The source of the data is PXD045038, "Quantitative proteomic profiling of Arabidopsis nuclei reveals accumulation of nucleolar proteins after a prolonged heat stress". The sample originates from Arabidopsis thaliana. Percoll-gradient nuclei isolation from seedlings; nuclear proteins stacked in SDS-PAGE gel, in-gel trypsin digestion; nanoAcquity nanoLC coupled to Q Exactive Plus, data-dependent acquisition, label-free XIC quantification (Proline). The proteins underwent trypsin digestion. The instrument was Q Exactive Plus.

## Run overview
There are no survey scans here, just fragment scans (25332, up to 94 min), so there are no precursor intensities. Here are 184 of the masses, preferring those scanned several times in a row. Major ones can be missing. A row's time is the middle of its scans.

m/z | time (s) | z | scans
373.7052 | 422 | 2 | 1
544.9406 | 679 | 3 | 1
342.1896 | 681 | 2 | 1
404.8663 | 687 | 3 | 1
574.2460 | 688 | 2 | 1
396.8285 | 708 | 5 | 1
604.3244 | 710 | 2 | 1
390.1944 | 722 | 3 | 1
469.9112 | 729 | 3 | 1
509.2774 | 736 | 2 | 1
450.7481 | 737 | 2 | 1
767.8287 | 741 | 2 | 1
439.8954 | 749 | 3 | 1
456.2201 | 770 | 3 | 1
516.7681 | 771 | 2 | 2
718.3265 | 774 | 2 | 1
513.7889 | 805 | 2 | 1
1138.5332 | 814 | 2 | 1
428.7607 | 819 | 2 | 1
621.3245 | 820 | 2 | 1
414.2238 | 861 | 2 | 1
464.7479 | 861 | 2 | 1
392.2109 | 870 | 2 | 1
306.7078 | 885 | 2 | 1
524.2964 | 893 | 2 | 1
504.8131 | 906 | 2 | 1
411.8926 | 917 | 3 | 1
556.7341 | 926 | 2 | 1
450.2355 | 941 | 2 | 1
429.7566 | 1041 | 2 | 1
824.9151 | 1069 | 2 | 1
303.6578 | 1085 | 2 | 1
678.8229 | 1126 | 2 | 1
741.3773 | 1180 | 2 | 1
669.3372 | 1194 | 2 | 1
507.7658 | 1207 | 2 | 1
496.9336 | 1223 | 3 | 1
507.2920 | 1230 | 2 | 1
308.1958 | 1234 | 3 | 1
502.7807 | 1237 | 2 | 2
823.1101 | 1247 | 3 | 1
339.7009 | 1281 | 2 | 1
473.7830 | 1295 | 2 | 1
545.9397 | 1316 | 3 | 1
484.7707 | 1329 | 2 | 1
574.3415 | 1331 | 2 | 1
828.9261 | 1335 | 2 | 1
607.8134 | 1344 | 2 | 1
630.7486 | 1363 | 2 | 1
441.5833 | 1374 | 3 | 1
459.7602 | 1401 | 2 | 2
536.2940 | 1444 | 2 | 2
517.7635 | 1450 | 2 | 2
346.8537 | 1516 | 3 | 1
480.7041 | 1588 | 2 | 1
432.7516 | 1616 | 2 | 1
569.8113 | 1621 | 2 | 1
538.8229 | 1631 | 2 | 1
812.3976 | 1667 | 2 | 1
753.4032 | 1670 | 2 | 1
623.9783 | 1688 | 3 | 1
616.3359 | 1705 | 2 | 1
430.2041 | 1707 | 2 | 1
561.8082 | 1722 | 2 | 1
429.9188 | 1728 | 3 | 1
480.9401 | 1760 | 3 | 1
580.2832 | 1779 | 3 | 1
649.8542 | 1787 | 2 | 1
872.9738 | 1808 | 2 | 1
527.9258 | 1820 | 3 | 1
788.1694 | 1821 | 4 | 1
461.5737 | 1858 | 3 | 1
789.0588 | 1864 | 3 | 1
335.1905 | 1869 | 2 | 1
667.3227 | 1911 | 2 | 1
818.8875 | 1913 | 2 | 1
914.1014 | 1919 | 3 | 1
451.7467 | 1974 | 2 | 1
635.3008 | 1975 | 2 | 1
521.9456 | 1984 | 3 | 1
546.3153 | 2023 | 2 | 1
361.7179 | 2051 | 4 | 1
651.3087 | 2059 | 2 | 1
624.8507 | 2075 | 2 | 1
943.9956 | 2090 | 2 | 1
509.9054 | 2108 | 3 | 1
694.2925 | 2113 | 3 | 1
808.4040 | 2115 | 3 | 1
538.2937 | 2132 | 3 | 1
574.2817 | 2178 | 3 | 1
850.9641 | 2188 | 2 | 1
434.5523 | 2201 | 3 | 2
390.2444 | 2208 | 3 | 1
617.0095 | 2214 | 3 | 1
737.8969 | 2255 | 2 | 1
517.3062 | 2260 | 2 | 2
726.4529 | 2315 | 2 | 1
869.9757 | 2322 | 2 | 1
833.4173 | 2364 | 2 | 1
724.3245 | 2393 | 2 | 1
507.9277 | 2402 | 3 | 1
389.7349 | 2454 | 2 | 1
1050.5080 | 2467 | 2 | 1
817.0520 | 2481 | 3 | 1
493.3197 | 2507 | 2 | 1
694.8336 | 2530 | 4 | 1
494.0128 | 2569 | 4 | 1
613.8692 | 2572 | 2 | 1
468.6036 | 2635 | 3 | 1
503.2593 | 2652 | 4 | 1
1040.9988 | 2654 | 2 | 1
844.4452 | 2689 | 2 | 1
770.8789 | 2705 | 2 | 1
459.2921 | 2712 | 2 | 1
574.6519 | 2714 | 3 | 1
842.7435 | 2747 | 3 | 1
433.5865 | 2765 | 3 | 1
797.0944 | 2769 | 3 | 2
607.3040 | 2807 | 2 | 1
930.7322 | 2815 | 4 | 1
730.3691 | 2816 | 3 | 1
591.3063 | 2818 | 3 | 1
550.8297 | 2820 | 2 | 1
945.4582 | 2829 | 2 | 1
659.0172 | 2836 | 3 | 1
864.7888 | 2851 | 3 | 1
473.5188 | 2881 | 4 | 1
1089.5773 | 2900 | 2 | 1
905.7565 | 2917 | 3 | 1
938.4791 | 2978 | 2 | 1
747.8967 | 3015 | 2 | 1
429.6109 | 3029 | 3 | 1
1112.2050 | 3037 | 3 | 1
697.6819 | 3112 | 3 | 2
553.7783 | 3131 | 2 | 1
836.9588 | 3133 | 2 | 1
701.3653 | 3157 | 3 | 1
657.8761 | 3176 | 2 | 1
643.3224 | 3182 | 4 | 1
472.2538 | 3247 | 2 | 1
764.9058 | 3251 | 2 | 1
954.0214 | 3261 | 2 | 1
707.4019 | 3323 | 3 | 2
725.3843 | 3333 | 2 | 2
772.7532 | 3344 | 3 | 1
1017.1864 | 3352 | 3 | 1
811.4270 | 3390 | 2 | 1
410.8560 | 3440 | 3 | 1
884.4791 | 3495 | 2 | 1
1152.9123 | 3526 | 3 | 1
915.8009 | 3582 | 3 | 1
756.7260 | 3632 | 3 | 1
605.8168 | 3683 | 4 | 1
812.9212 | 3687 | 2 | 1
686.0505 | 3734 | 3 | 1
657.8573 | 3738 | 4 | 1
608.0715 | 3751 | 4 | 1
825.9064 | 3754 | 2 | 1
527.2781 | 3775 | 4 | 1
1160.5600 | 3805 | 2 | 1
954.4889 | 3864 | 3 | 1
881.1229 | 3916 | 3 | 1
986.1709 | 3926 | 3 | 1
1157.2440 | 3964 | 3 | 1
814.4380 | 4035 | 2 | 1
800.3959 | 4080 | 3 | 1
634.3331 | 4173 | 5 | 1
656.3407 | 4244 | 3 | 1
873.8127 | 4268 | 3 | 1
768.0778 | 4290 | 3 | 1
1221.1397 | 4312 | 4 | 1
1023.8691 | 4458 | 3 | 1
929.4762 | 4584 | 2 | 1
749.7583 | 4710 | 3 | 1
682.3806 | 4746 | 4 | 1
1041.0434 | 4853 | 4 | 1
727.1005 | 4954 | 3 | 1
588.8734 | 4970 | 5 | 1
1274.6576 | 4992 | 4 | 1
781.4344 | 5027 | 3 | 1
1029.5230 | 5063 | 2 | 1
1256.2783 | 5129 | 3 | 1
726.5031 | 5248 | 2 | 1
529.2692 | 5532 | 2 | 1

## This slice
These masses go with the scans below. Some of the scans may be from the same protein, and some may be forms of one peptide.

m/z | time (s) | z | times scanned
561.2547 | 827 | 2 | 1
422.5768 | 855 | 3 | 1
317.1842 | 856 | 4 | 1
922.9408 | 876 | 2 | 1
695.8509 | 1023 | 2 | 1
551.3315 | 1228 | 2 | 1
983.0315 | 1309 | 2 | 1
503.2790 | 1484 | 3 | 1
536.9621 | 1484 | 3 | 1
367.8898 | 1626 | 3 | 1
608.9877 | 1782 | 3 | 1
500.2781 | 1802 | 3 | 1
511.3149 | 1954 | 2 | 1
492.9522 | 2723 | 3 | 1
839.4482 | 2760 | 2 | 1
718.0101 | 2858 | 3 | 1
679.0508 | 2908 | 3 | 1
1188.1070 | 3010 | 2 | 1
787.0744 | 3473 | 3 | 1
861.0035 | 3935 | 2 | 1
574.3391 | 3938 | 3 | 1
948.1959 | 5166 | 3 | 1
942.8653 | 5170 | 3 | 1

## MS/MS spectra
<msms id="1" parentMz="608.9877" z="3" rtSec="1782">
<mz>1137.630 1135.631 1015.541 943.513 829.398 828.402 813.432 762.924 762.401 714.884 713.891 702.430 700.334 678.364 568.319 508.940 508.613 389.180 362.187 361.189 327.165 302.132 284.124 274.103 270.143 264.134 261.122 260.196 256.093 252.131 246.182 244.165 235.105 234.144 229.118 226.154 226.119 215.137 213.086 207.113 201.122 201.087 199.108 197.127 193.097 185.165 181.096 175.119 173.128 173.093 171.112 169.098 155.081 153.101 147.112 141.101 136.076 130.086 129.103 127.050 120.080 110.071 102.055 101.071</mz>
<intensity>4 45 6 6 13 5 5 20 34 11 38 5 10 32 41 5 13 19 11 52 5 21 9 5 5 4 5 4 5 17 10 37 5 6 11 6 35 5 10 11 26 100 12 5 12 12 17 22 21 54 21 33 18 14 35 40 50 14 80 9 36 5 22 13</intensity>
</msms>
Call: AETPAGYPC[+57.0215]IRPIH[+15.9949]VK - very weak, 25% / AETPAGYP[+15.9949]C[+57.0215]IRPIHVK - very weak, 5% / AETPAGYPC[+57.0215]IRP[+15.9949]IHVK - very weak, 5%
Positional isomers that this scan does not fully resolve.
Protein: Germin-like protein subfamily 3 member 1 (GLP1, P94040), if the peptide is right
Interpreted peaks, assuming the first: 102.055 immonium E | 110.071 immonium H | 129.103 y(1)-H2O | 130.086 y(1)-NH3 | 136.076 immonium Y | 147.112 y(1) | 173.093 a(2) | 201.087 b(2) | 226.119 PAG internal | 246.182 y(2) | 252.131 TPA-H2O internal | 270.143 TPA internal | 284.124 b(3)-H2O | 302.132 b(3) | 327.165 TPAG internal | 389.180 PAGY internal | 568.319 y(9)^2 | 678.364 y(11)^2 | 713.891 y(12)^2 | 762.401 y(13)^2 | 1135.631 y(9)

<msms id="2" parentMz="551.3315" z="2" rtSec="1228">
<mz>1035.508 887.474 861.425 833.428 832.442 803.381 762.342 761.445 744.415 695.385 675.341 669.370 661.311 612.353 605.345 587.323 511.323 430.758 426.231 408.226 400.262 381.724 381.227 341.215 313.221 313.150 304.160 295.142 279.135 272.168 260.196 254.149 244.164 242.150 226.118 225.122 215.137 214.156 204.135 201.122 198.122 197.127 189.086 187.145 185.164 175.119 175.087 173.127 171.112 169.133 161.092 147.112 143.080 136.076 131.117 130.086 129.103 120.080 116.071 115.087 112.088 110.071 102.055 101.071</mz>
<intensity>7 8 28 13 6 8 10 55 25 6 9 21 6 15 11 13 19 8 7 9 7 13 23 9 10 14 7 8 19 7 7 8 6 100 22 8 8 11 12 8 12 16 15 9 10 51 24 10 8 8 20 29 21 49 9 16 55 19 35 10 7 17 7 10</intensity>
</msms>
Call: unassigned

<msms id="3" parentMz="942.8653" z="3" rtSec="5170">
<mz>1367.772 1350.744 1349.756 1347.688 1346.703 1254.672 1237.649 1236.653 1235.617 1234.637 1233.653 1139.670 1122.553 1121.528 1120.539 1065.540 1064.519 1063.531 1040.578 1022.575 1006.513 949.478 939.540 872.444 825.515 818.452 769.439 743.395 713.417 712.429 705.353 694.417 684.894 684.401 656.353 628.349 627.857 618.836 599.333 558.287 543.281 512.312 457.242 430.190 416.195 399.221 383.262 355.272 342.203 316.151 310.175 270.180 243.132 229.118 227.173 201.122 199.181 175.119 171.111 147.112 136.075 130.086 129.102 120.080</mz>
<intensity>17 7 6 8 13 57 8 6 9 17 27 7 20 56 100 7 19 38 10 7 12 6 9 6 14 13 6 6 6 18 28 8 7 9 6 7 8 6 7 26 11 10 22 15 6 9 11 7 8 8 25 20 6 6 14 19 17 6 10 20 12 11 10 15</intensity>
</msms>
Call: IGVIESLLNTVDILLLGGGMIFTFYK - very strong, 99%
Protein: Phosphoglycerate kinase 3, cytosolic (PGK3, Q9SAJ4)
Interpreted peaks: 120.080 immonium F | 129.102 y(1)-H2O | 130.086 y(1)-NH3 | 136.075 immonium Y | 147.112 y(1) | 171.111 b(2) | 199.181 LL-CO internal | 201.122 SL internal | 227.173 LL internal | 229.118 DI internal | 243.132 IE internal | 270.180 b(3) | 310.175 y(2) | 342.203 VIE internal | 383.262 b(4) | 399.221 GVIE internal | 430.190 NTVD internal | 457.242 y(3) | 512.312 b(5) | 558.287 y(4) | 599.333 b(6) | 694.417 b(7)-H2O | 705.353 y(5) | 712.429 b(7) | 818.452 y(6) | 825.515 b(8) | 939.540 b(9) | 949.478 y(7) | 1006.513 y(8) | 1022.575 b(10)-H2O | 1040.578 b(10) | 1063.531 y(9) | 1120.539 y(10) | 1139.670 b(11) | 1233.653 y(11) | 1236.653 b(12)-H2O | 1237.649 b(12)-NH3 | 1254.672 b(12) | 1346.703 y(12) | 1349.756 b(13)-H2O | 1350.744 b(13)-NH3 | 1367.772 b(13)

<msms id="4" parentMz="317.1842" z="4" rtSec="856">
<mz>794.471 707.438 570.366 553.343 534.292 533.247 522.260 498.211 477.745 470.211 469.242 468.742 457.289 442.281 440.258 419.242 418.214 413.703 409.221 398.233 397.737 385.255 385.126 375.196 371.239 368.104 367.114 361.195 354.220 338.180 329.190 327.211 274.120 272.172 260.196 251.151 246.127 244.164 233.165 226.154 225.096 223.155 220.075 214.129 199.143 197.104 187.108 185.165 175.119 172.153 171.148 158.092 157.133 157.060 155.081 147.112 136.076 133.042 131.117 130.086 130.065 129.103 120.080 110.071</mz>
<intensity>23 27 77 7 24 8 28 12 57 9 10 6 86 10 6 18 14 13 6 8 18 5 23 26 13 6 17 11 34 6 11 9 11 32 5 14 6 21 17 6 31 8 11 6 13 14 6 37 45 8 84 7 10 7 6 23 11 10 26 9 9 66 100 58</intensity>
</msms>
Call: VVLC[+57.0215]SHLGRPK - very strong, 99%
Protein: Phosphoglycerate kinase 3, cytosolic (PGK3, Q9SAJ4)
Interpreted peaks: 110.071 immonium H | 129.103 y(1)-H2O | 130.086 y(1)-NH3 | 133.042 immonium C(cam) | 147.112 y(1) | 171.148 a(2) | 172.153 a(2) 13C | 197.104 SH-CO internal | 199.143 b(2) | 214.129 GR internal | 223.155 HL-CO internal | 225.096 SH internal | 226.154 y(2)-H2O | 244.164 y(2) | 246.127 LC[+57.0215]-CO internal | 251.151 HL internal | 274.120 LC[+57.0215] internal | 327.211 LGR internal | 338.180 SHL internal | 354.220 y(6)^2 | 385.126 C[+57.0215]SH internal | 397.737 y(7)^2 | 440.258 y(4)-NH3 | 457.289 y(4) | 468.742 y(8)-H2O^2 | 469.242 y(8)-NH3^2 | 477.745 y(8)^2 | 498.211 LC[+57.0215]SH internal | 534.292 y(9)^2 | 553.343 y(5)-NH3 | 570.366 y(5) | 707.438 y(6) | 794.471 y(7)

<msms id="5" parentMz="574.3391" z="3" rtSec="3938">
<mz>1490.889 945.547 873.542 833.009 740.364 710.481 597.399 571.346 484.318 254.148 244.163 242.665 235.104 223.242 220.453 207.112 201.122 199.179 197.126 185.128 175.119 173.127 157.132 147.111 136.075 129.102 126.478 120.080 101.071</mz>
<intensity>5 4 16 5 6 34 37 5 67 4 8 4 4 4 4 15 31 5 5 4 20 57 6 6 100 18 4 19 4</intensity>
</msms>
Call: SLLTGVNYYILPVIR - very strong, 99%
Protein: Kunitz trypsin inhibitor 5 (KTI5, Q9LMU2)
Interpreted peaks: 136.075 immonium Y | 173.127 a(2) | 175.119 y(1) | 197.126 PV internal | 201.122 b(2) | 242.665 y(4)^2 | 484.318 y(4) | 571.346 b(6) | 597.399 y(5) | 710.481 y(6) | 873.542 y(7)

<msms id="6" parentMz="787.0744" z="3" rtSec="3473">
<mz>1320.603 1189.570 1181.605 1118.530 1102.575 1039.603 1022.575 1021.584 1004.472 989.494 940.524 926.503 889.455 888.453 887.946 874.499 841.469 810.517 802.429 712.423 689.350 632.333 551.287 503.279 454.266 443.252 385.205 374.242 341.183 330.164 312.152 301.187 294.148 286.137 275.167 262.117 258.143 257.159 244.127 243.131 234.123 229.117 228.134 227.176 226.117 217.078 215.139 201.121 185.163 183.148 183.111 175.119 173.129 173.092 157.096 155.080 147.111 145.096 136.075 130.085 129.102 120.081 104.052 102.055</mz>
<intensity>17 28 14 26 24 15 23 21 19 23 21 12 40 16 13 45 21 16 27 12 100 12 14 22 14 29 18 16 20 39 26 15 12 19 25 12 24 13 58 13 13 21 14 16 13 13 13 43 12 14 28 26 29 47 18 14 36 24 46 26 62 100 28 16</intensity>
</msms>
Call: LSELLGVEVVMANDSIGEEVQK - very strong, 99%
Protein: Phosphoglycerate kinase 3, cytosolic (PGK3, Q9SAJ4)
Interpreted peaks: 102.055 immonium E | 104.052 immonium M | 129.102 y(1)-H2O | 130.085 y(1)-NH3 | 147.111 y(1) | 157.096 GV internal | 173.129 a(2) | 183.111 b(2)-H2O | 201.121 b(2) | 227.176 LL internal | 228.134 VQ internal | 229.117 VE internal | 257.159 y(2)-H2O | 258.143 y(2)-NH3 | 275.167 y(2) | 286.137 GVE internal | 312.152 b(3)-H2O | 330.164 b(3) | 374.242 y(3) | 385.205 GVEV internal | 443.252 b(4) | 503.279 y(4) | 632.333 y(5) | 689.350 y(6) | 712.423 b(7) | 802.429 y(7) | 841.469 b(8) | 889.455 y(8) | 940.524 b(9) | 1004.472 y(9) | 1021.584 b(10)-H2O | 1039.603 b(10) | 1118.530 y(10) | 1189.570 y(11) | 1320.603 y(12)

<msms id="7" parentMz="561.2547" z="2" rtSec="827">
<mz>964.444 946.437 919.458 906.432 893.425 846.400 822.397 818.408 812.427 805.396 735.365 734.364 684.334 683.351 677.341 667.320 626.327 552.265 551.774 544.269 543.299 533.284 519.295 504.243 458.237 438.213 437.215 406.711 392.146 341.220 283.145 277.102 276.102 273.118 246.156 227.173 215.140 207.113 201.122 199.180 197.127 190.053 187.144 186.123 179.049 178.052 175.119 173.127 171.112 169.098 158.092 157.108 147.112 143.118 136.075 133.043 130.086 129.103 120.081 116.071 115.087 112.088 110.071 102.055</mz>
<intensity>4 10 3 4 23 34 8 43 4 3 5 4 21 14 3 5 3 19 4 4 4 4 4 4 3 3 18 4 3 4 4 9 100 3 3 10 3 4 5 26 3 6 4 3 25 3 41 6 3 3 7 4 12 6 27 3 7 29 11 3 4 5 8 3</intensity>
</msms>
Call: RAETPAGYPC[+57.0215] - very strong, 99%
Protein: Germin-like protein subfamily 3 member 1 (GLP1, P94040)
Interpreted peaks: 102.055 immonium E | 112.088 immonium R-NH3 | 133.043 immonium C(cam) | 136.075 immonium Y | 179.049 y(1) | 276.102 y(2) | 458.237 b(4) | 626.327 b(6) | 683.351 b(7)

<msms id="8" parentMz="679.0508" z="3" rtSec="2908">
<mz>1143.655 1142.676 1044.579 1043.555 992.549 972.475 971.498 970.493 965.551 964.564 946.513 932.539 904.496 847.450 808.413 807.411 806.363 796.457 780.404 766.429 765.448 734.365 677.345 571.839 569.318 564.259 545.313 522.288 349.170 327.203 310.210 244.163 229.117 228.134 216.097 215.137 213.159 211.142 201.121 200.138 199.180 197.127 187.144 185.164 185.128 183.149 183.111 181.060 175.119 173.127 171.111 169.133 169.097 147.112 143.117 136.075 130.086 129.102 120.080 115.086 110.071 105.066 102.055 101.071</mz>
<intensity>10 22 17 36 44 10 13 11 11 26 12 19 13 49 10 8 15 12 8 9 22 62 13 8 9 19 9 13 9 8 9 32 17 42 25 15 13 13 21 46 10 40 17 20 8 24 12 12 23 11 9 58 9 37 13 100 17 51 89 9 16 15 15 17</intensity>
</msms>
Call: GGIPFRPAPVPVLGLSQSDK - very strong, 99%
Protein: Peroxisome biogenesis protein 5 (PEX5, Q9FMA3)
Interpreted peaks: 101.071 immonium Q | 120.080 immonium F | 129.102 y(1)-H2O | 130.086 y(1)-NH3 | 147.112 y(1) | 200.138 a(3) | 228.134 b(3) | 310.210 PVL internal | 349.170 y(3) | 522.288 y(10)^2 | 545.313 b(11)^2 | 564.259 y(5) | 569.318 PFRPA internal | 677.345 y(6) | 734.365 y(7) | 796.457 b(8) | 847.450 y(8) | 904.496 y(17)^2 | 946.513 y(9) | 964.564 a(10) | 992.549 b(10) | 1043.555 y(10)

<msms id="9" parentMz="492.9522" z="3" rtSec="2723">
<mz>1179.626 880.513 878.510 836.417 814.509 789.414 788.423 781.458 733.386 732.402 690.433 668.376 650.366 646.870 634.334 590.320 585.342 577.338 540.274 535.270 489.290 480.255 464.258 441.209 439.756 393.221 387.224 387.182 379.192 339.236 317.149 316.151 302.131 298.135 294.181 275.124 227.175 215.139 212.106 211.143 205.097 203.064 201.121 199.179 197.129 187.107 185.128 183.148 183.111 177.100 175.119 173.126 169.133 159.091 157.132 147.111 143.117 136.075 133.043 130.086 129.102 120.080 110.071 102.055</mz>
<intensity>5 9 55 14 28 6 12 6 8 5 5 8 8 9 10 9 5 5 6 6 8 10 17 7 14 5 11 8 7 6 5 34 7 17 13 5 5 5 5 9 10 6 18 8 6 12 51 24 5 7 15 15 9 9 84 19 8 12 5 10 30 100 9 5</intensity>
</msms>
Call: LALSDVPLKVM[+15.9949]FK - very strong, 99%
Protein: Kunitz trypsin inhibitor 5 (KTI5, Q9LMU2)
Interpreted peaks: 120.080 immonium F | 129.102 y(1)-H2O | 130.086 y(1)-NH3 | 147.111 y(1) | 157.132 a(2) | 169.133 VP-CO internal | 173.126 LS-CO internal | 183.111 LS-H2O internal | 183.148 PL-CO internal | 185.128 b(2) | 197.129 VP internal | 201.121 LS internal | 203.064 SD internal | 211.143 PL internal | 294.181 y(2) | 302.131 SDV internal | 339.236 PLK internal | 387.182 ALSD internal | 439.756 y(7)^2 | 441.209 y(3) | 489.290 y(8)^2 | 540.274 y(4) | 590.320 y(10)^2 | 646.870 y(11)^2 | 668.376 y(5) | 732.402 PLKVM[+15.9949]F internal | 781.458 y(6) | 814.509 y(7)-CH4SO | 878.510 y(7) | 1179.626 y(10)

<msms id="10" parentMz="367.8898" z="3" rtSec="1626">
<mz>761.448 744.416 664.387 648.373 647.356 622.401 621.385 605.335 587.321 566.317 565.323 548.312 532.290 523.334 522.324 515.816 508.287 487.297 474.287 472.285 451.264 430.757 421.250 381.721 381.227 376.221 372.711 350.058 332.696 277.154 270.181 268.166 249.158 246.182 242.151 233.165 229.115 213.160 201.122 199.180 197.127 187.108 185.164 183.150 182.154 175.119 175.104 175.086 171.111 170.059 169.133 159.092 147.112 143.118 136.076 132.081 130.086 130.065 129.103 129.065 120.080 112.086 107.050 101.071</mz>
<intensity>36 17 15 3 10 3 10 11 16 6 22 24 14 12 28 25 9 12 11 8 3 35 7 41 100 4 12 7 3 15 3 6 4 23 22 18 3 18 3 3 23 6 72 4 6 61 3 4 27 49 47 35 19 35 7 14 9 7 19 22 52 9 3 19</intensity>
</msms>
Call: AGIVPVSFRR - very weak, 25% / AGIVPVAYRR - very weak, 15%
Different peptides fit this precursor.
Interpreted peaks, assuming the first: 101.071 a(2) | 112.086 immonium R-NH3 | 120.080 immonium F | 129.065 b(2) | 175.119 y(1) | 242.151 b(3) | 270.181 GIV internal | 332.696 y(5)^2 | 372.711 y(6)-NH3^2 | 381.227 y(6)^2 | 430.757 y(7)^2 | 487.297 y(8)^2 | 515.816 y(9)^2 | 565.323 y(4) | 647.356 y(5)-NH3 | 664.387 y(5) | 744.416 y(6)-NH3 | 761.448 y(6)

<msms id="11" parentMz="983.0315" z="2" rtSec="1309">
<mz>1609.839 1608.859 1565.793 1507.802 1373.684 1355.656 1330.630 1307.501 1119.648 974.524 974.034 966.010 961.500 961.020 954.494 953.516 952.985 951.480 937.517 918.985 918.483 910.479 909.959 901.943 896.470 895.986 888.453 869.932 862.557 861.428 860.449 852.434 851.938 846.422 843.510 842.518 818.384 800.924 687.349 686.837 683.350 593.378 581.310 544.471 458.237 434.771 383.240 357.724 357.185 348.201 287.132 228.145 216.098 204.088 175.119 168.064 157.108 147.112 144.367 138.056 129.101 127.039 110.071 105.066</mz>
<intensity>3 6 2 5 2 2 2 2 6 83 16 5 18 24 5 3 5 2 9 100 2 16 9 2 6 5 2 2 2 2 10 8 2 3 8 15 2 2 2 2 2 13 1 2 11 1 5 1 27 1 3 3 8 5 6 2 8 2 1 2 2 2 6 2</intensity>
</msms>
Against scan 7, the neutral mass is about 843.55 Da heavier. Shared peaks include scan 7's b(4) and b(7). Shifted by that mass: scan 7's y(2) to 1119.648 (y(9) here).
Call: RAETPAGYPC[+57.0215]IRPIHVK - very strong, 99%
Protein: Germin-like protein subfamily 3 member 1 (GLP1, P94040)
Interpreted peaks: 110.071 immonium H | 129.101 y(1)-H2O | 147.112 y(1) | 228.145 b(2) | 348.201 PIH internal | 357.185 b(3) | 383.240 y(3) | 458.237 b(4) | 593.378 y(5) | 683.350 b(7) | 686.837 b(12)^2 | 846.422 b(8) | 851.938 b(15)-NH3^2 | 860.449 b(15)^2 | 862.557 y(7) | 895.986 y(16)-H2O^2 | 896.470 y(16)-NH3^2 | 909.959 b(16)^2 | 974.034 parent-H2O^2 | 974.524 parent-NH3^2 | 1119.648 y(9) | 1355.656 b(12)-NH3 | 1507.802 y(13) | 1565.793 b(14)-NH3 | 1608.859 y(14)

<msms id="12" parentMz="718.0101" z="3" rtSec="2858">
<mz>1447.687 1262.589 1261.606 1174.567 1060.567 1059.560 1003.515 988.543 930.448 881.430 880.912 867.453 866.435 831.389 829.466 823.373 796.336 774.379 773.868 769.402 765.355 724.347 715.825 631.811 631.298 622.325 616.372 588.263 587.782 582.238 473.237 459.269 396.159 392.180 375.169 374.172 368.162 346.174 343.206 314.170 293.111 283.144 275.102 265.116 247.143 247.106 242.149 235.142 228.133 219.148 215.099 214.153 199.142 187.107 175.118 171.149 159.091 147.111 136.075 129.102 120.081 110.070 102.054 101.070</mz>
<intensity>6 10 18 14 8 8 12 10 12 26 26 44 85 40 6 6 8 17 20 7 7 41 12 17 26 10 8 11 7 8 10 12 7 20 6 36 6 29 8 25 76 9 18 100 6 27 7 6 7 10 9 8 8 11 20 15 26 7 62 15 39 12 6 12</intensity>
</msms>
Call: EYVVDVWSGNHPFYLGNR - very strong, 99%
Protein: Large ribosomal subunit protein bL31c (RPL31, Q9FWS4)
Interpreted peaks: 102.054 a(1) | 110.070 immonium H | 120.081 immonium F | 136.075 immonium Y | 159.091 immonium W | 171.149 VV-CO internal | 175.118 y(1) | 187.107 VD-CO internal | 199.142 VV internal | 215.099 VD internal | 265.116 a(2) | 275.102 b(2)-H2O | 293.111 b(2) | 314.170 VVD internal | 346.174 y(3) | 374.172 b(3)-H2O | 392.180 b(3) | 396.159 SGNH internal | 459.269 y(4) | 473.237 b(4)-H2O | 587.782 y(10)^2 | 588.263 b(5)-H2O | 622.325 y(5) | 631.298 y(11)^2 | 715.825 y(12)-NH3^2 | 724.347 y(12)^2 | 765.355 y(13)-NH3^2 | 769.402 y(6) | 773.868 y(13)^2 | 831.389 y(14)^2 | 866.435 y(7) | 880.912 y(15)^2 | 930.448 y(16)^2 | 1003.515 y(8) | 1174.567 y(10) | 1261.606 y(11) | 1447.687 y(12)

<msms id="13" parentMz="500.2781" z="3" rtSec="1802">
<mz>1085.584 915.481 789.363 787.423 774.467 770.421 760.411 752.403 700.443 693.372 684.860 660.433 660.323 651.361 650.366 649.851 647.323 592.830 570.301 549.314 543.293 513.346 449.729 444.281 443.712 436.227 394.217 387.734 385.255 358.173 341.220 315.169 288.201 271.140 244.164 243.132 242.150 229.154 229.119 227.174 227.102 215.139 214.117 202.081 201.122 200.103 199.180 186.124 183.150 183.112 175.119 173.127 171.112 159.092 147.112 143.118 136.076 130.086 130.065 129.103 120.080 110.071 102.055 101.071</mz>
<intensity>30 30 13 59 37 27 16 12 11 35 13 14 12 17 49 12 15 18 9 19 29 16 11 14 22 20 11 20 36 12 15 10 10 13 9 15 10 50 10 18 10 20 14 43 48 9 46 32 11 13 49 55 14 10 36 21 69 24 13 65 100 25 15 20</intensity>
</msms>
Call: ISNVGLQHTLNFR - very strong, 99%
Protein: Putative pectinesterase (SKS9, Q8VYB3)
Interpreted peaks: 101.071 immonium Q | 110.071 immonium H | 120.080 immonium F | 143.118 GL-CO internal | 171.112 GL internal | 173.127 a(2) | 175.119 y(1) | 183.112 b(2)-H2O | 186.124 NV-CO internal | 201.122 b(2) | 202.081 SN internal | 214.117 NV internal | 215.139 TL internal | 242.150 LQ internal | 271.140 NVG internal | 315.169 b(3) | 358.173 SNVG internal | 394.217 y(6)^2 | 436.227 y(3) | 449.729 y(7)-NH3^2 | 543.293 y(9)^2 | 549.314 y(4) | 592.830 y(10)^2 | 649.851 y(11)^2 | 650.366 y(5) | 684.860 y(12)-NH3^2 | 693.372 y(12)^2 | 787.423 y(6) | 915.481 y(7) | 1085.584 y(9)

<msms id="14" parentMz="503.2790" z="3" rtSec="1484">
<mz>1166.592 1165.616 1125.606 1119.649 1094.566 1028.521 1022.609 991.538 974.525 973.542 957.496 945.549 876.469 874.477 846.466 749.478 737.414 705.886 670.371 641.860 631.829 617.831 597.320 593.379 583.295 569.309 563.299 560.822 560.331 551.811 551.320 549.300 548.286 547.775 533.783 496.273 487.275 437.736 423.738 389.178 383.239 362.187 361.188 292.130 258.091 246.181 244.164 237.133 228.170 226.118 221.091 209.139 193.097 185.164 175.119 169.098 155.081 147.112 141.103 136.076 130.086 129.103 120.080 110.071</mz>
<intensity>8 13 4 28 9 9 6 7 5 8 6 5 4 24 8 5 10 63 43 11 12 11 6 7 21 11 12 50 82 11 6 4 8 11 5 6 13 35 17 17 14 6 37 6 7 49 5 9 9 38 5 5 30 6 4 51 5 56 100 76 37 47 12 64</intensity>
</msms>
Against scan 11, this peptide measures about 457.23 Da lighter. The peaks in common include scan 11's y(1), y(3), y(5) and y(9). Shifted by that mass, divided by the ion's charge: scan 11's b(7) to 226.118 (b(3) here), b(8) to 389.178 (b(4) here), b(15)^2 to 631.829 (b(11)^2 here).
Call: PAGYPC[+57.0215]IRPIHVK - very strong, 99%
Protein: Germin-like protein subfamily 3 member 1 (GLP1, P94040)
Interpreted peaks: 110.071 immonium H | 129.103 y(1)-H2O | 130.086 y(1)-NH3 | 136.076 immonium Y | 141.103 a(2) | 147.112 y(1) | 169.098 b(2) | 193.097 GY-CO internal | 221.091 GY internal | 226.118 b(3) | 228.170 y(2)-H2O | 246.181 y(2) | 258.091 PC[+57.0215] internal | 292.130 AGY internal | 361.188 a(4) | 383.239 y(3) | 389.178 b(4) | 551.811 y(9)-NH3^2 | 560.331 y(9)^2 | 563.299 b(10)^2 | 593.379 y(5) | 631.829 b(11)^2 | 641.860 y(10)^2 | 670.371 y(11)^2 | 705.886 y(12)^2 | 737.414 PC[+57.0215]IRPI internal | 749.478 y(6) | 1022.609 y(8) | 1119.649 y(9) | 1125.606 b(10)

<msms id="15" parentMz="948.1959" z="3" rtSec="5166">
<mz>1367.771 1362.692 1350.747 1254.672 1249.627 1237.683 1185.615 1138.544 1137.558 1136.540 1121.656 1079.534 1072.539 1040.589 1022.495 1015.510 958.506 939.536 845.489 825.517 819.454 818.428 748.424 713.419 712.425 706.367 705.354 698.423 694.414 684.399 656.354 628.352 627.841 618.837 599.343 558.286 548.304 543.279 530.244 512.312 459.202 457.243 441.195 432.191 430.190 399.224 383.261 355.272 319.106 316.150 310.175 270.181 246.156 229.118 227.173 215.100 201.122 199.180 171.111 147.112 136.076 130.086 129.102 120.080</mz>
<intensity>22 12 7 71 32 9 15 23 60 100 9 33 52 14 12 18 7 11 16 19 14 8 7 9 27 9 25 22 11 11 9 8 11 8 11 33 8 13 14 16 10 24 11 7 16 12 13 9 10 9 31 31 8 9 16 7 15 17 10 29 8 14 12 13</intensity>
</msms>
Compared with scan 3, this peptide measures about 15.99 Da heavier. The peaks in common include that scan's b(10), b(12), b(13), y(1), y(2), y(3), y(4) and y(5). Shifted by that mass: that scan's y(8) to 1022.495, y(9) to 1079.534, y(10) to 1136.540, y(11) to 1249.627, y(12) to 1362.692.
Call: IGVIESLLNTVDILLLGGGM[+15.9949]IFTFYK - very strong, 99%
Protein: Phosphoglycerate kinase 3, cytosolic (PGK3, Q9SAJ4)
Interpreted peaks: 120.080 immonium F | 129.102 y(1)-H2O | 130.086 y(1)-NH3 | 136.076 immonium Y | 147.112 y(1) | 171.111 b(2) | 199.180 LL-CO internal | 201.122 SL internal | 215.100 VD internal | 227.173 LL internal | 229.118 DI internal | 270.181 b(3) | 310.175 y(2) | 316.150 TVD internal | 319.106 GGGM[+15.9949] internal | 383.261 b(4) | 399.224 GVIE internal | 430.190 NTVD internal | 457.243 y(3) | 512.312 b(5) | 558.286 y(4) | 599.343 b(6) | 694.414 b(7)-H2O | 705.354 y(5) | 712.425 b(7) | 818.428 y(6) | 825.517 b(8) | 939.536 b(9) | 1022.495 y(8) | 1040.589 b(10) | 1072.539 y(10)-CH4SO | 1079.534 y(9) | 1121.656 b(11)-H2O | 1136.540 y(10) | 1237.683 b(12)-NH3 | 1249.627 y(11) | 1254.672 b(12) | 1350.747 b(13)-NH3 | 1362.692 y(12) | 1367.771 b(13)

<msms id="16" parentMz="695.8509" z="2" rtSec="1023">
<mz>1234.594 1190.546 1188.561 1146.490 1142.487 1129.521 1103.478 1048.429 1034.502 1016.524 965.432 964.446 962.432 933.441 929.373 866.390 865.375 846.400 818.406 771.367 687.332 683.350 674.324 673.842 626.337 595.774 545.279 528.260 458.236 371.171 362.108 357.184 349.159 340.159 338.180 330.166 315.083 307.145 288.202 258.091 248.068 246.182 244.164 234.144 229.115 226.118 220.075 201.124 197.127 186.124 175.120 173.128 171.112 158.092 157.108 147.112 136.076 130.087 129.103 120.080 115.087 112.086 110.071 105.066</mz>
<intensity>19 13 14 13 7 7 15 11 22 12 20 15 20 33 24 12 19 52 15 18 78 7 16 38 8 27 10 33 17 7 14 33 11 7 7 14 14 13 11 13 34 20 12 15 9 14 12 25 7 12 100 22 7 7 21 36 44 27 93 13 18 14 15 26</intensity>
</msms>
Relative to scan 7, the neutral mass is about 269.19 Da heavier. Recurring here: that scan's b(4), b(6) and b(7).
Call: RAETPAGYPC[+57.0215]IR - very strong, 99%
Protein: Germin-like protein subfamily 3 member 1 (GLP1, P94040)
Interpreted peaks: 112.086 immonium R-NH3 | 136.076 immonium Y | 157.108 y(1)-H2O | 158.092 y(1)-NH3 | 175.120 y(1) | 226.118 PAG internal | 288.202 y(2) | 340.159 b(3)-NH3 | 357.184 b(3) | 371.171 PC[+57.0215]I internal | 458.236 b(4) | 528.260 y(4)-NH3 | 545.279 y(4) | 626.337 b(6) | 683.350 b(7) | 687.332 parent-NH3^2 | 818.406 a(8) | 846.400 b(8) | 933.441 y(8) | 1034.502 y(9) | 1103.478 b(10) | 1234.594 y(11)

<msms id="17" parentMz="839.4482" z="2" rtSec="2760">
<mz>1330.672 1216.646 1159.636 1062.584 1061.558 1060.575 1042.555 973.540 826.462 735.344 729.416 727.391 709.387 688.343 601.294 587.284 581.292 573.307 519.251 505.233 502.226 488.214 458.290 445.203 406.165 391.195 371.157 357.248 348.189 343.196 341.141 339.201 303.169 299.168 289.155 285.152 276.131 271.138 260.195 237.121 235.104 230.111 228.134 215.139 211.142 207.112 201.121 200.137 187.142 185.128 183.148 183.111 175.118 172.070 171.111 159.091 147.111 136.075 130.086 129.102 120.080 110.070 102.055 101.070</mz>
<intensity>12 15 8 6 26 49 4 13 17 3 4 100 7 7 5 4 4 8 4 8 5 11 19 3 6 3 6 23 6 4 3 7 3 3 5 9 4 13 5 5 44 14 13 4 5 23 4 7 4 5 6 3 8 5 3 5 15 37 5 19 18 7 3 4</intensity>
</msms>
Call: YAINGVSFVPGDTPLK - very strong, 99%
Protein: Putative pectinesterase (SKS9, Q8VYB3)
Interpreted peaks: 120.080 immonium F | 129.102 y(1)-H2O | 130.086 y(1)-NH3 | 136.075 immonium Y | 147.111 y(1) | 172.070 NG internal | 183.148 PL-CO internal | 185.128 AI internal | 200.137 IN-CO internal | 207.112 a(2) | 211.142 PL internal | 228.134 IN internal | 235.104 b(2) | 260.195 y(2) | 271.138 NGV internal | 285.152 ING internal | 299.168 AIN internal | 348.189 b(3) | 357.248 y(3) | 391.195 GVSF internal | 445.203 b(4)-NH3 | 458.290 y(4) | 502.226 b(5)-NH3 | 519.251 b(5) | 581.292 PGDTPL internal | 601.294 b(6)-NH3 | 709.387 y(7)-H2O | 727.391 y(7) | 826.462 y(8) | 973.540 y(9) | 1042.555 y(10)-H2O | 1060.575 y(10) | 1159.636 y(11) | 1216.646 y(12) | 1330.672 y(13)

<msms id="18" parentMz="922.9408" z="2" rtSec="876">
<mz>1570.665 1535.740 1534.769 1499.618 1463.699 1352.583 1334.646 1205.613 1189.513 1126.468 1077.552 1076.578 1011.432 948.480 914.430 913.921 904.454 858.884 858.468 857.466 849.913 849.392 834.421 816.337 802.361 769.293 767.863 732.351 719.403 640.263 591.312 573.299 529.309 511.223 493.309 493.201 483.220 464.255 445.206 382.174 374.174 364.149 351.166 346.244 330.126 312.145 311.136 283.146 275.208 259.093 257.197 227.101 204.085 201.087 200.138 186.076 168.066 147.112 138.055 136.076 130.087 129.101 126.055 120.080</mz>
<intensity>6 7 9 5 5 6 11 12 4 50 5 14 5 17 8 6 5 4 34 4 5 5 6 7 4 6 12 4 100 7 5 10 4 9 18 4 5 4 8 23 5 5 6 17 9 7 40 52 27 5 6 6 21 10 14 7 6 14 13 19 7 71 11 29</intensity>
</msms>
Call: FYAEEEKNDPEFAKK - very strong, 99%
Protein: Phosphoglycerate kinase 3, cytosolic (PGK3, Q9SAJ4)
Interpreted peaks: 120.080 immonium F | 129.101 y(1)-H2O | 130.087 y(1)-NH3 | 136.076 immonium Y | 147.112 y(1) | 200.138 AK internal | 201.087 AE internal | 227.101 PE internal | 257.197 y(2)-H2O | 259.093 EE internal | 275.208 y(2) | 283.146 a(2) | 311.136 b(2) | 330.126 AEE internal | 346.244 y(3) | 364.149 YAE internal | 382.174 b(3) | 445.206 PEFA internal | 483.220 a(4) | 493.201 b(4)-H2O | 493.309 y(4) | 511.223 b(4) | 573.299 PEFAK internal | 640.263 b(5) | 719.403 y(6) | 732.351 y(12)^2 | 767.863 y(13)^2 | 769.293 b(6) | 834.421 y(7) | 849.392 y(14)^2 | 913.921 parent-H2O^2 | 914.430 parent-NH3^2 | 948.480 y(8) | 1011.432 b(8) | 1076.578 y(9) | 1126.468 b(9) | 1205.613 y(10) | 1334.646 y(11) | 1352.583 b(11) | 1463.699 y(12) | 1499.618 b(12) | 1534.769 y(13) | 1570.665 b(13)

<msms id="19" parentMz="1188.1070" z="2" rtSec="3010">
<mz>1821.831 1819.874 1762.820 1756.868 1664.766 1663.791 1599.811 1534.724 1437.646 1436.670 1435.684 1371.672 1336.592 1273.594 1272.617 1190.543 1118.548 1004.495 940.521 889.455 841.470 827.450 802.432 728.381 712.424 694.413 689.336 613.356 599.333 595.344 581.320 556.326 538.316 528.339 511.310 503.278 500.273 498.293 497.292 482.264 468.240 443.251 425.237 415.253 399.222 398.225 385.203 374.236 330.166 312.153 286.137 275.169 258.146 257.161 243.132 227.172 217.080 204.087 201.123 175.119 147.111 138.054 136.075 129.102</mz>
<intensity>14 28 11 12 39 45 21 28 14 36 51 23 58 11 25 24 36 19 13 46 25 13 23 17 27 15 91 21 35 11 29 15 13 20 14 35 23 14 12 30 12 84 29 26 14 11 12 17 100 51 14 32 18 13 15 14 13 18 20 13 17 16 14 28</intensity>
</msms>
Relative to scan 6, the neutral mass is about 16.00 Da heavier. The peaks in common include scan 6's y(1), y(2), y(3), y(4), y(6), y(7), y(8) and y(10). Moved by the same mass: that scan's y(12) to 1336.592.
Call: LSELLGVEVVM[+15.9949]ANDSIGEEVQK - very strong, 99%
Protein: Phosphoglycerate kinase 3, cytosolic (PGK3, Q9SAJ4)
Interpreted peaks: 129.102 y(1)-H2O | 147.111 y(1) | 201.123 b(2) | 217.080 SE internal | 243.132 EL internal | 257.161 y(2)-H2O | 258.146 y(2)-NH3 | 275.169 y(2) | 286.137 GVE internal | 312.153 b(3)-H2O | 330.166 b(3) | 374.236 y(3) | 399.222 LGVE internal | 415.253 a(4) | 425.237 b(4)-H2O | 443.251 b(4) | 503.278 y(4) | 528.339 a(5) | 538.316 b(5)-H2O | 556.326 b(5) | 595.344 b(6)-H2O | 613.356 b(6) | 689.336 y(6) | 694.413 b(7)-H2O | 712.424 b(7) | 802.432 y(7) | 841.470 b(8) | 889.455 y(8) | 940.521 b(9) | 1004.495 y(9) | 1118.548 y(10) | 1336.592 y(12) | 1371.672 y(13)-CH4SO | 1435.684 y(13) | 1534.724 y(14) | 1663.791 y(15) | 1762.820 y(16) | 1819.874 y(17)

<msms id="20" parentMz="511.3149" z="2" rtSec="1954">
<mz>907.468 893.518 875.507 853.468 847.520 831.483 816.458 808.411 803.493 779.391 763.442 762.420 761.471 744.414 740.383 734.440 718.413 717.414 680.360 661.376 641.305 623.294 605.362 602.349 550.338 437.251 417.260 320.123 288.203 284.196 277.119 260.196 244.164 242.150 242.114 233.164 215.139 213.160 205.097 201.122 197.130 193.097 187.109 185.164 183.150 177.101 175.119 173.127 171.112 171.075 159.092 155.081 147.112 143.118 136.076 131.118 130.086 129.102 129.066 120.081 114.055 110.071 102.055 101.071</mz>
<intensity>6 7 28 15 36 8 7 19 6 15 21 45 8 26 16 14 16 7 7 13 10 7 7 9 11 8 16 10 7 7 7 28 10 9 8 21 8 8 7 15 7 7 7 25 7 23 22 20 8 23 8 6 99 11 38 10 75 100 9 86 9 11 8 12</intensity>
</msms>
Call: FLRPFTLK - very strong, 99%
Protein: SAP domain-containing protein (AXX17_At4g45060, A0A178V0X9)
Interpreted peaks: 120.081 immonium F | 129.102 y(1)-H2O | 130.086 y(1)-NH3 | 147.112 y(1) | 233.164 a(2) | 260.196 y(2) | 417.260 b(3) | 605.362 y(5) | 661.376 b(5) | 744.414 b(6)-H2O | 761.471 y(6) | 762.420 b(6) | 875.507 b(7)

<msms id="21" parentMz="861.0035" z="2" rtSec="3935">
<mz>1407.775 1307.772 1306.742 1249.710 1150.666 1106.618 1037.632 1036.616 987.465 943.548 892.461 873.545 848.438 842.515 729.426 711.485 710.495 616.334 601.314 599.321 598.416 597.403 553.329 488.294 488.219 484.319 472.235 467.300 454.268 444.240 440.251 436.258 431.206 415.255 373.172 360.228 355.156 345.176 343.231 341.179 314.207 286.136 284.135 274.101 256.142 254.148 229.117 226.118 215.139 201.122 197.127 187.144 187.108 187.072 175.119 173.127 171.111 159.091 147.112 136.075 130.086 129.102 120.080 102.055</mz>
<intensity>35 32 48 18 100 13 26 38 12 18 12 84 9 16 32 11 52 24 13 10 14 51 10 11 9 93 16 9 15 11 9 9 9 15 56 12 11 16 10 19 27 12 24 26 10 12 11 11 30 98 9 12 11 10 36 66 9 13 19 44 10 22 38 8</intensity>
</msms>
The same neutral mass as scan 5, at another charge and at about the same time. Shared peaks include that scan's b(2), y(1), y(4), y(5), y(6) and y(7).
Call: SLLTGVNYYILPVIR - very strong, 99%
Protein: Kunitz trypsin inhibitor 5 (KTI5, Q9LMU2)
Interpreted peaks: 136.075 immonium Y | 173.127 a(2) | 175.119 y(1) | 187.144 LT-CO internal | 197.127 PV internal | 201.122 b(2) | 215.139 LT internal | 314.207 b(3) | 415.255 b(4) | 454.268 b(5)-H2O | 467.300 y(4)-NH3 | 484.319 y(4) | 553.329 b(6)-H2O | 597.403 y(5) | 710.495 y(6) | 848.438 b(8) | 873.545 y(7) | 1036.616 y(8) | 1150.666 y(9) | 1249.710 y(10) | 1306.742 y(11) | 1407.775 y(12)

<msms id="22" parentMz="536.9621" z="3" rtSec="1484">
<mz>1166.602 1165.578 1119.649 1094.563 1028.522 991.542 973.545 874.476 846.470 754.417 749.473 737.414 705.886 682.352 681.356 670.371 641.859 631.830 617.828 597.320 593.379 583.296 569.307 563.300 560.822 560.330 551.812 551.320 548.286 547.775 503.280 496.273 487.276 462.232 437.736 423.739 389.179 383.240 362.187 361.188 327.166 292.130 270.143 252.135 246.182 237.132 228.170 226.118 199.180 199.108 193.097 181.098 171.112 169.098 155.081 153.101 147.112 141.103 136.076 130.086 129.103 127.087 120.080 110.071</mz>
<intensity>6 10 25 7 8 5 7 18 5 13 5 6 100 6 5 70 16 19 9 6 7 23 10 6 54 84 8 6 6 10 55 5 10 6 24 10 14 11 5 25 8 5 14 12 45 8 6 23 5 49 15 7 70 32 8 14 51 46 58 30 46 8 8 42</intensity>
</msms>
Compared with scan 14, this peptide measures about 101.05 Da heavier. Recurring here: scan 14's y(3), y(5), y(6), y(9), y(9)^2, y(10)^2, y(11)^2 and y(12)^2. Moved by the same mass, divided by the ion's charge: that scan's b(2) to 270.143 (b(3) here), b(3) to 327.166 (b(4) here), b(11)^2 to 682.352 (b(12)^2 here).
Call: TPAGYPC[+57.0215]IRPIHVK - very strong, 99%
Protein: Germin-like protein subfamily 3 member 1 (GLP1, P94040)
Interpreted peaks: 110.071 immonium H | 129.103 y(1)-H2O | 130.086 y(1)-NH3 | 136.076 immonium Y | 141.103 PA-CO internal | 147.112 y(1) | 169.098 PA internal | 171.112 a(2) | 181.098 b(2)-H2O | 199.108 b(2) | 226.118 PAG internal | 228.170 y(2)-H2O | 246.182 y(2) | 252.135 b(3)-H2O | 270.143 b(3) | 292.130 AGY internal | 327.166 b(4) | 383.240 y(3) | 503.280 y(13)^3 | 551.812 y(9)-NH3^2 | 560.330 y(9)^2 | 593.379 y(5) | 641.859 y(10)^2 | 670.371 y(11)^2 | 682.352 b(12)^2 | 705.886 y(12)^2 | 737.414 PC[+57.0215]IRPI internal | 749.473 y(6) | 754.417 y(13)^2 | 1119.649 y(9)

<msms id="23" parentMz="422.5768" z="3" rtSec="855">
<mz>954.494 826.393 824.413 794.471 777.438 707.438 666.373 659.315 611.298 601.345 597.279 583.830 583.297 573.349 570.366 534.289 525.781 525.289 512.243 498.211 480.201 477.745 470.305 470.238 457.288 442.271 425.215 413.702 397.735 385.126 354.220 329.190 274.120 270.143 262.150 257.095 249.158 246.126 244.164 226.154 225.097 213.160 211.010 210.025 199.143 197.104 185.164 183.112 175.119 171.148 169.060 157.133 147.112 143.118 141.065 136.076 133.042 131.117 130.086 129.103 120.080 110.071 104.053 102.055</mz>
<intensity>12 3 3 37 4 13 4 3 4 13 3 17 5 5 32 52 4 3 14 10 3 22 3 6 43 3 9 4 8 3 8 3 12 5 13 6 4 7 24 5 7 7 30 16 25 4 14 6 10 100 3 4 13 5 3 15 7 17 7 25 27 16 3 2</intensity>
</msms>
The same neutral mass as scan 4, at another charge and at about the same time. The peaks in common include that scan's y(4), y(5), y(6), y(6)^2, y(7), y(7)^2, y(8)^2 and y(9)^2.
Call: VVLC[+57.0215]SHLGRPK - very strong, 99%
Protein: Phosphoglycerate kinase 3, cytosolic (PGK3, Q9SAJ4)
Interpreted peaks: 110.071 immonium H | 129.103 y(1)-H2O | 130.086 y(1)-NH3 | 133.042 immonium C(cam) | 147.112 y(1) | 171.148 a(2) | 185.164 VL-CO internal | 197.104 SH-CO internal | 199.143 b(2) | 213.160 VL internal | 225.097 SH internal | 226.154 y(2)-H2O | 244.164 y(2) | 246.126 LC[+57.0215]-CO internal | 274.120 LC[+57.0215] internal | 354.220 y(6)^2 | 385.126 C[+57.0215]SH internal | 397.735 y(7)^2 | 457.288 y(4) | 477.745 y(8)^2 | 498.211 LC[+57.0215]SH internal | 525.289 y(9)-H2O^2 | 525.781 y(9)-NH3^2 | 534.289 y(9)^2 | 570.366 y(5) | 583.830 y(10)^2 | 707.438 y(6) | 777.438 y(7)-NH3 | 794.471 y(7) | 954.494 y(8)

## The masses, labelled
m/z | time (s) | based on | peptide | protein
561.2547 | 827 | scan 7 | RAETPAGYPC[+57.0215] | GLP1
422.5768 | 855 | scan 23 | VVLC[+57.0215]SHLGRPK | PGK3
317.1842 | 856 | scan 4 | VVLC[+57.0215]SHLGRPK | PGK3
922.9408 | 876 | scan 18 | FYAEEEKNDPEFAKK | PGK3
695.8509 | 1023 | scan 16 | RAETPAGYPC[+57.0215]IR | GLP1
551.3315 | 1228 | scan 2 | unlabelled | -
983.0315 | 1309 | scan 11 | RAETPAGYPC[+57.0215]IRPIHVK | GLP1
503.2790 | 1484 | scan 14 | PAGYPC[+57.0215]IRPIHVK | GLP1
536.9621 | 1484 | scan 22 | TPAGYPC[+57.0215]IRPIHVK | GLP1
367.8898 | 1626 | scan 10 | AGIVPVSFRR (only a guess) | -
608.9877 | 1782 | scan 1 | AETPAGYPC[+57.0215]IRPIH[+15.9949]VK (only a guess) | GLP1, if the peptide is right
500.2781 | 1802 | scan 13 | ISNVGLQHTLNFR | SKS9
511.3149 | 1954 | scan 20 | FLRPFTLK | SAP domain-containing protein (A0A178V0X9)
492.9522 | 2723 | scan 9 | LALSDVPLKVM[+15.9949]FK | KTI5
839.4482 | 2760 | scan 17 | YAINGVSFVPGDTPLK | SKS9
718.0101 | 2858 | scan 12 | EYVVDVWSGNHPFYLGNR | RPL31
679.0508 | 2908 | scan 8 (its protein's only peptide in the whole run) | GGIPFRPAPVPVLGLSQSDK | PEX5 (rests on one peptide)
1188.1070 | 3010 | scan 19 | LSELLGVEVVM[+15.9949]ANDSIGEEVQK | PGK3
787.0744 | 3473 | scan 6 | LSELLGVEVVMANDSIGEEVQK | PGK3
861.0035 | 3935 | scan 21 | SLLTGVNYYILPVIR | KTI5
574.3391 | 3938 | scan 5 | SLLTGVNYYILPVIR | KTI5
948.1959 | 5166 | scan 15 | IGVIESLLNTVDILLLGGGM[+15.9949]IFTFYK | PGK3
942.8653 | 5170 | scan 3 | IGVIESLLNTVDILLLGGGMIFTFYK | PGK3

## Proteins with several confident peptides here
- Scans 3, 4, 6, 15, 18, 19 and 23: 4 peptides of Phosphoglycerate kinase 3, cytosolic (PGK3, Q9SAJ4). These scans cover residues 59-69, 84-105, 123-137 and 207-232 of its 401 residues.
- Scans 5, 9 and 21: 2 peptides of Kunitz trypsin inhibitor 5 (KTI5, Q9LMU2). These scans cover residues 36-50 and 181-193 of its 196 residues.
- Scans 7, 11, 14, 16 and 22: 5 peptides of Germin-like protein subfamily 3 member 1 (GLP1, P94040). These scans cover residues 29-45 of its 208 residues. Scan 1 may belong here too.
- Scans 13 and 17: 2 peptides of Putative pectinesterase (SKS9, Q8VYB3). These scans cover residues 219-231 and 373-388 of its 549 residues.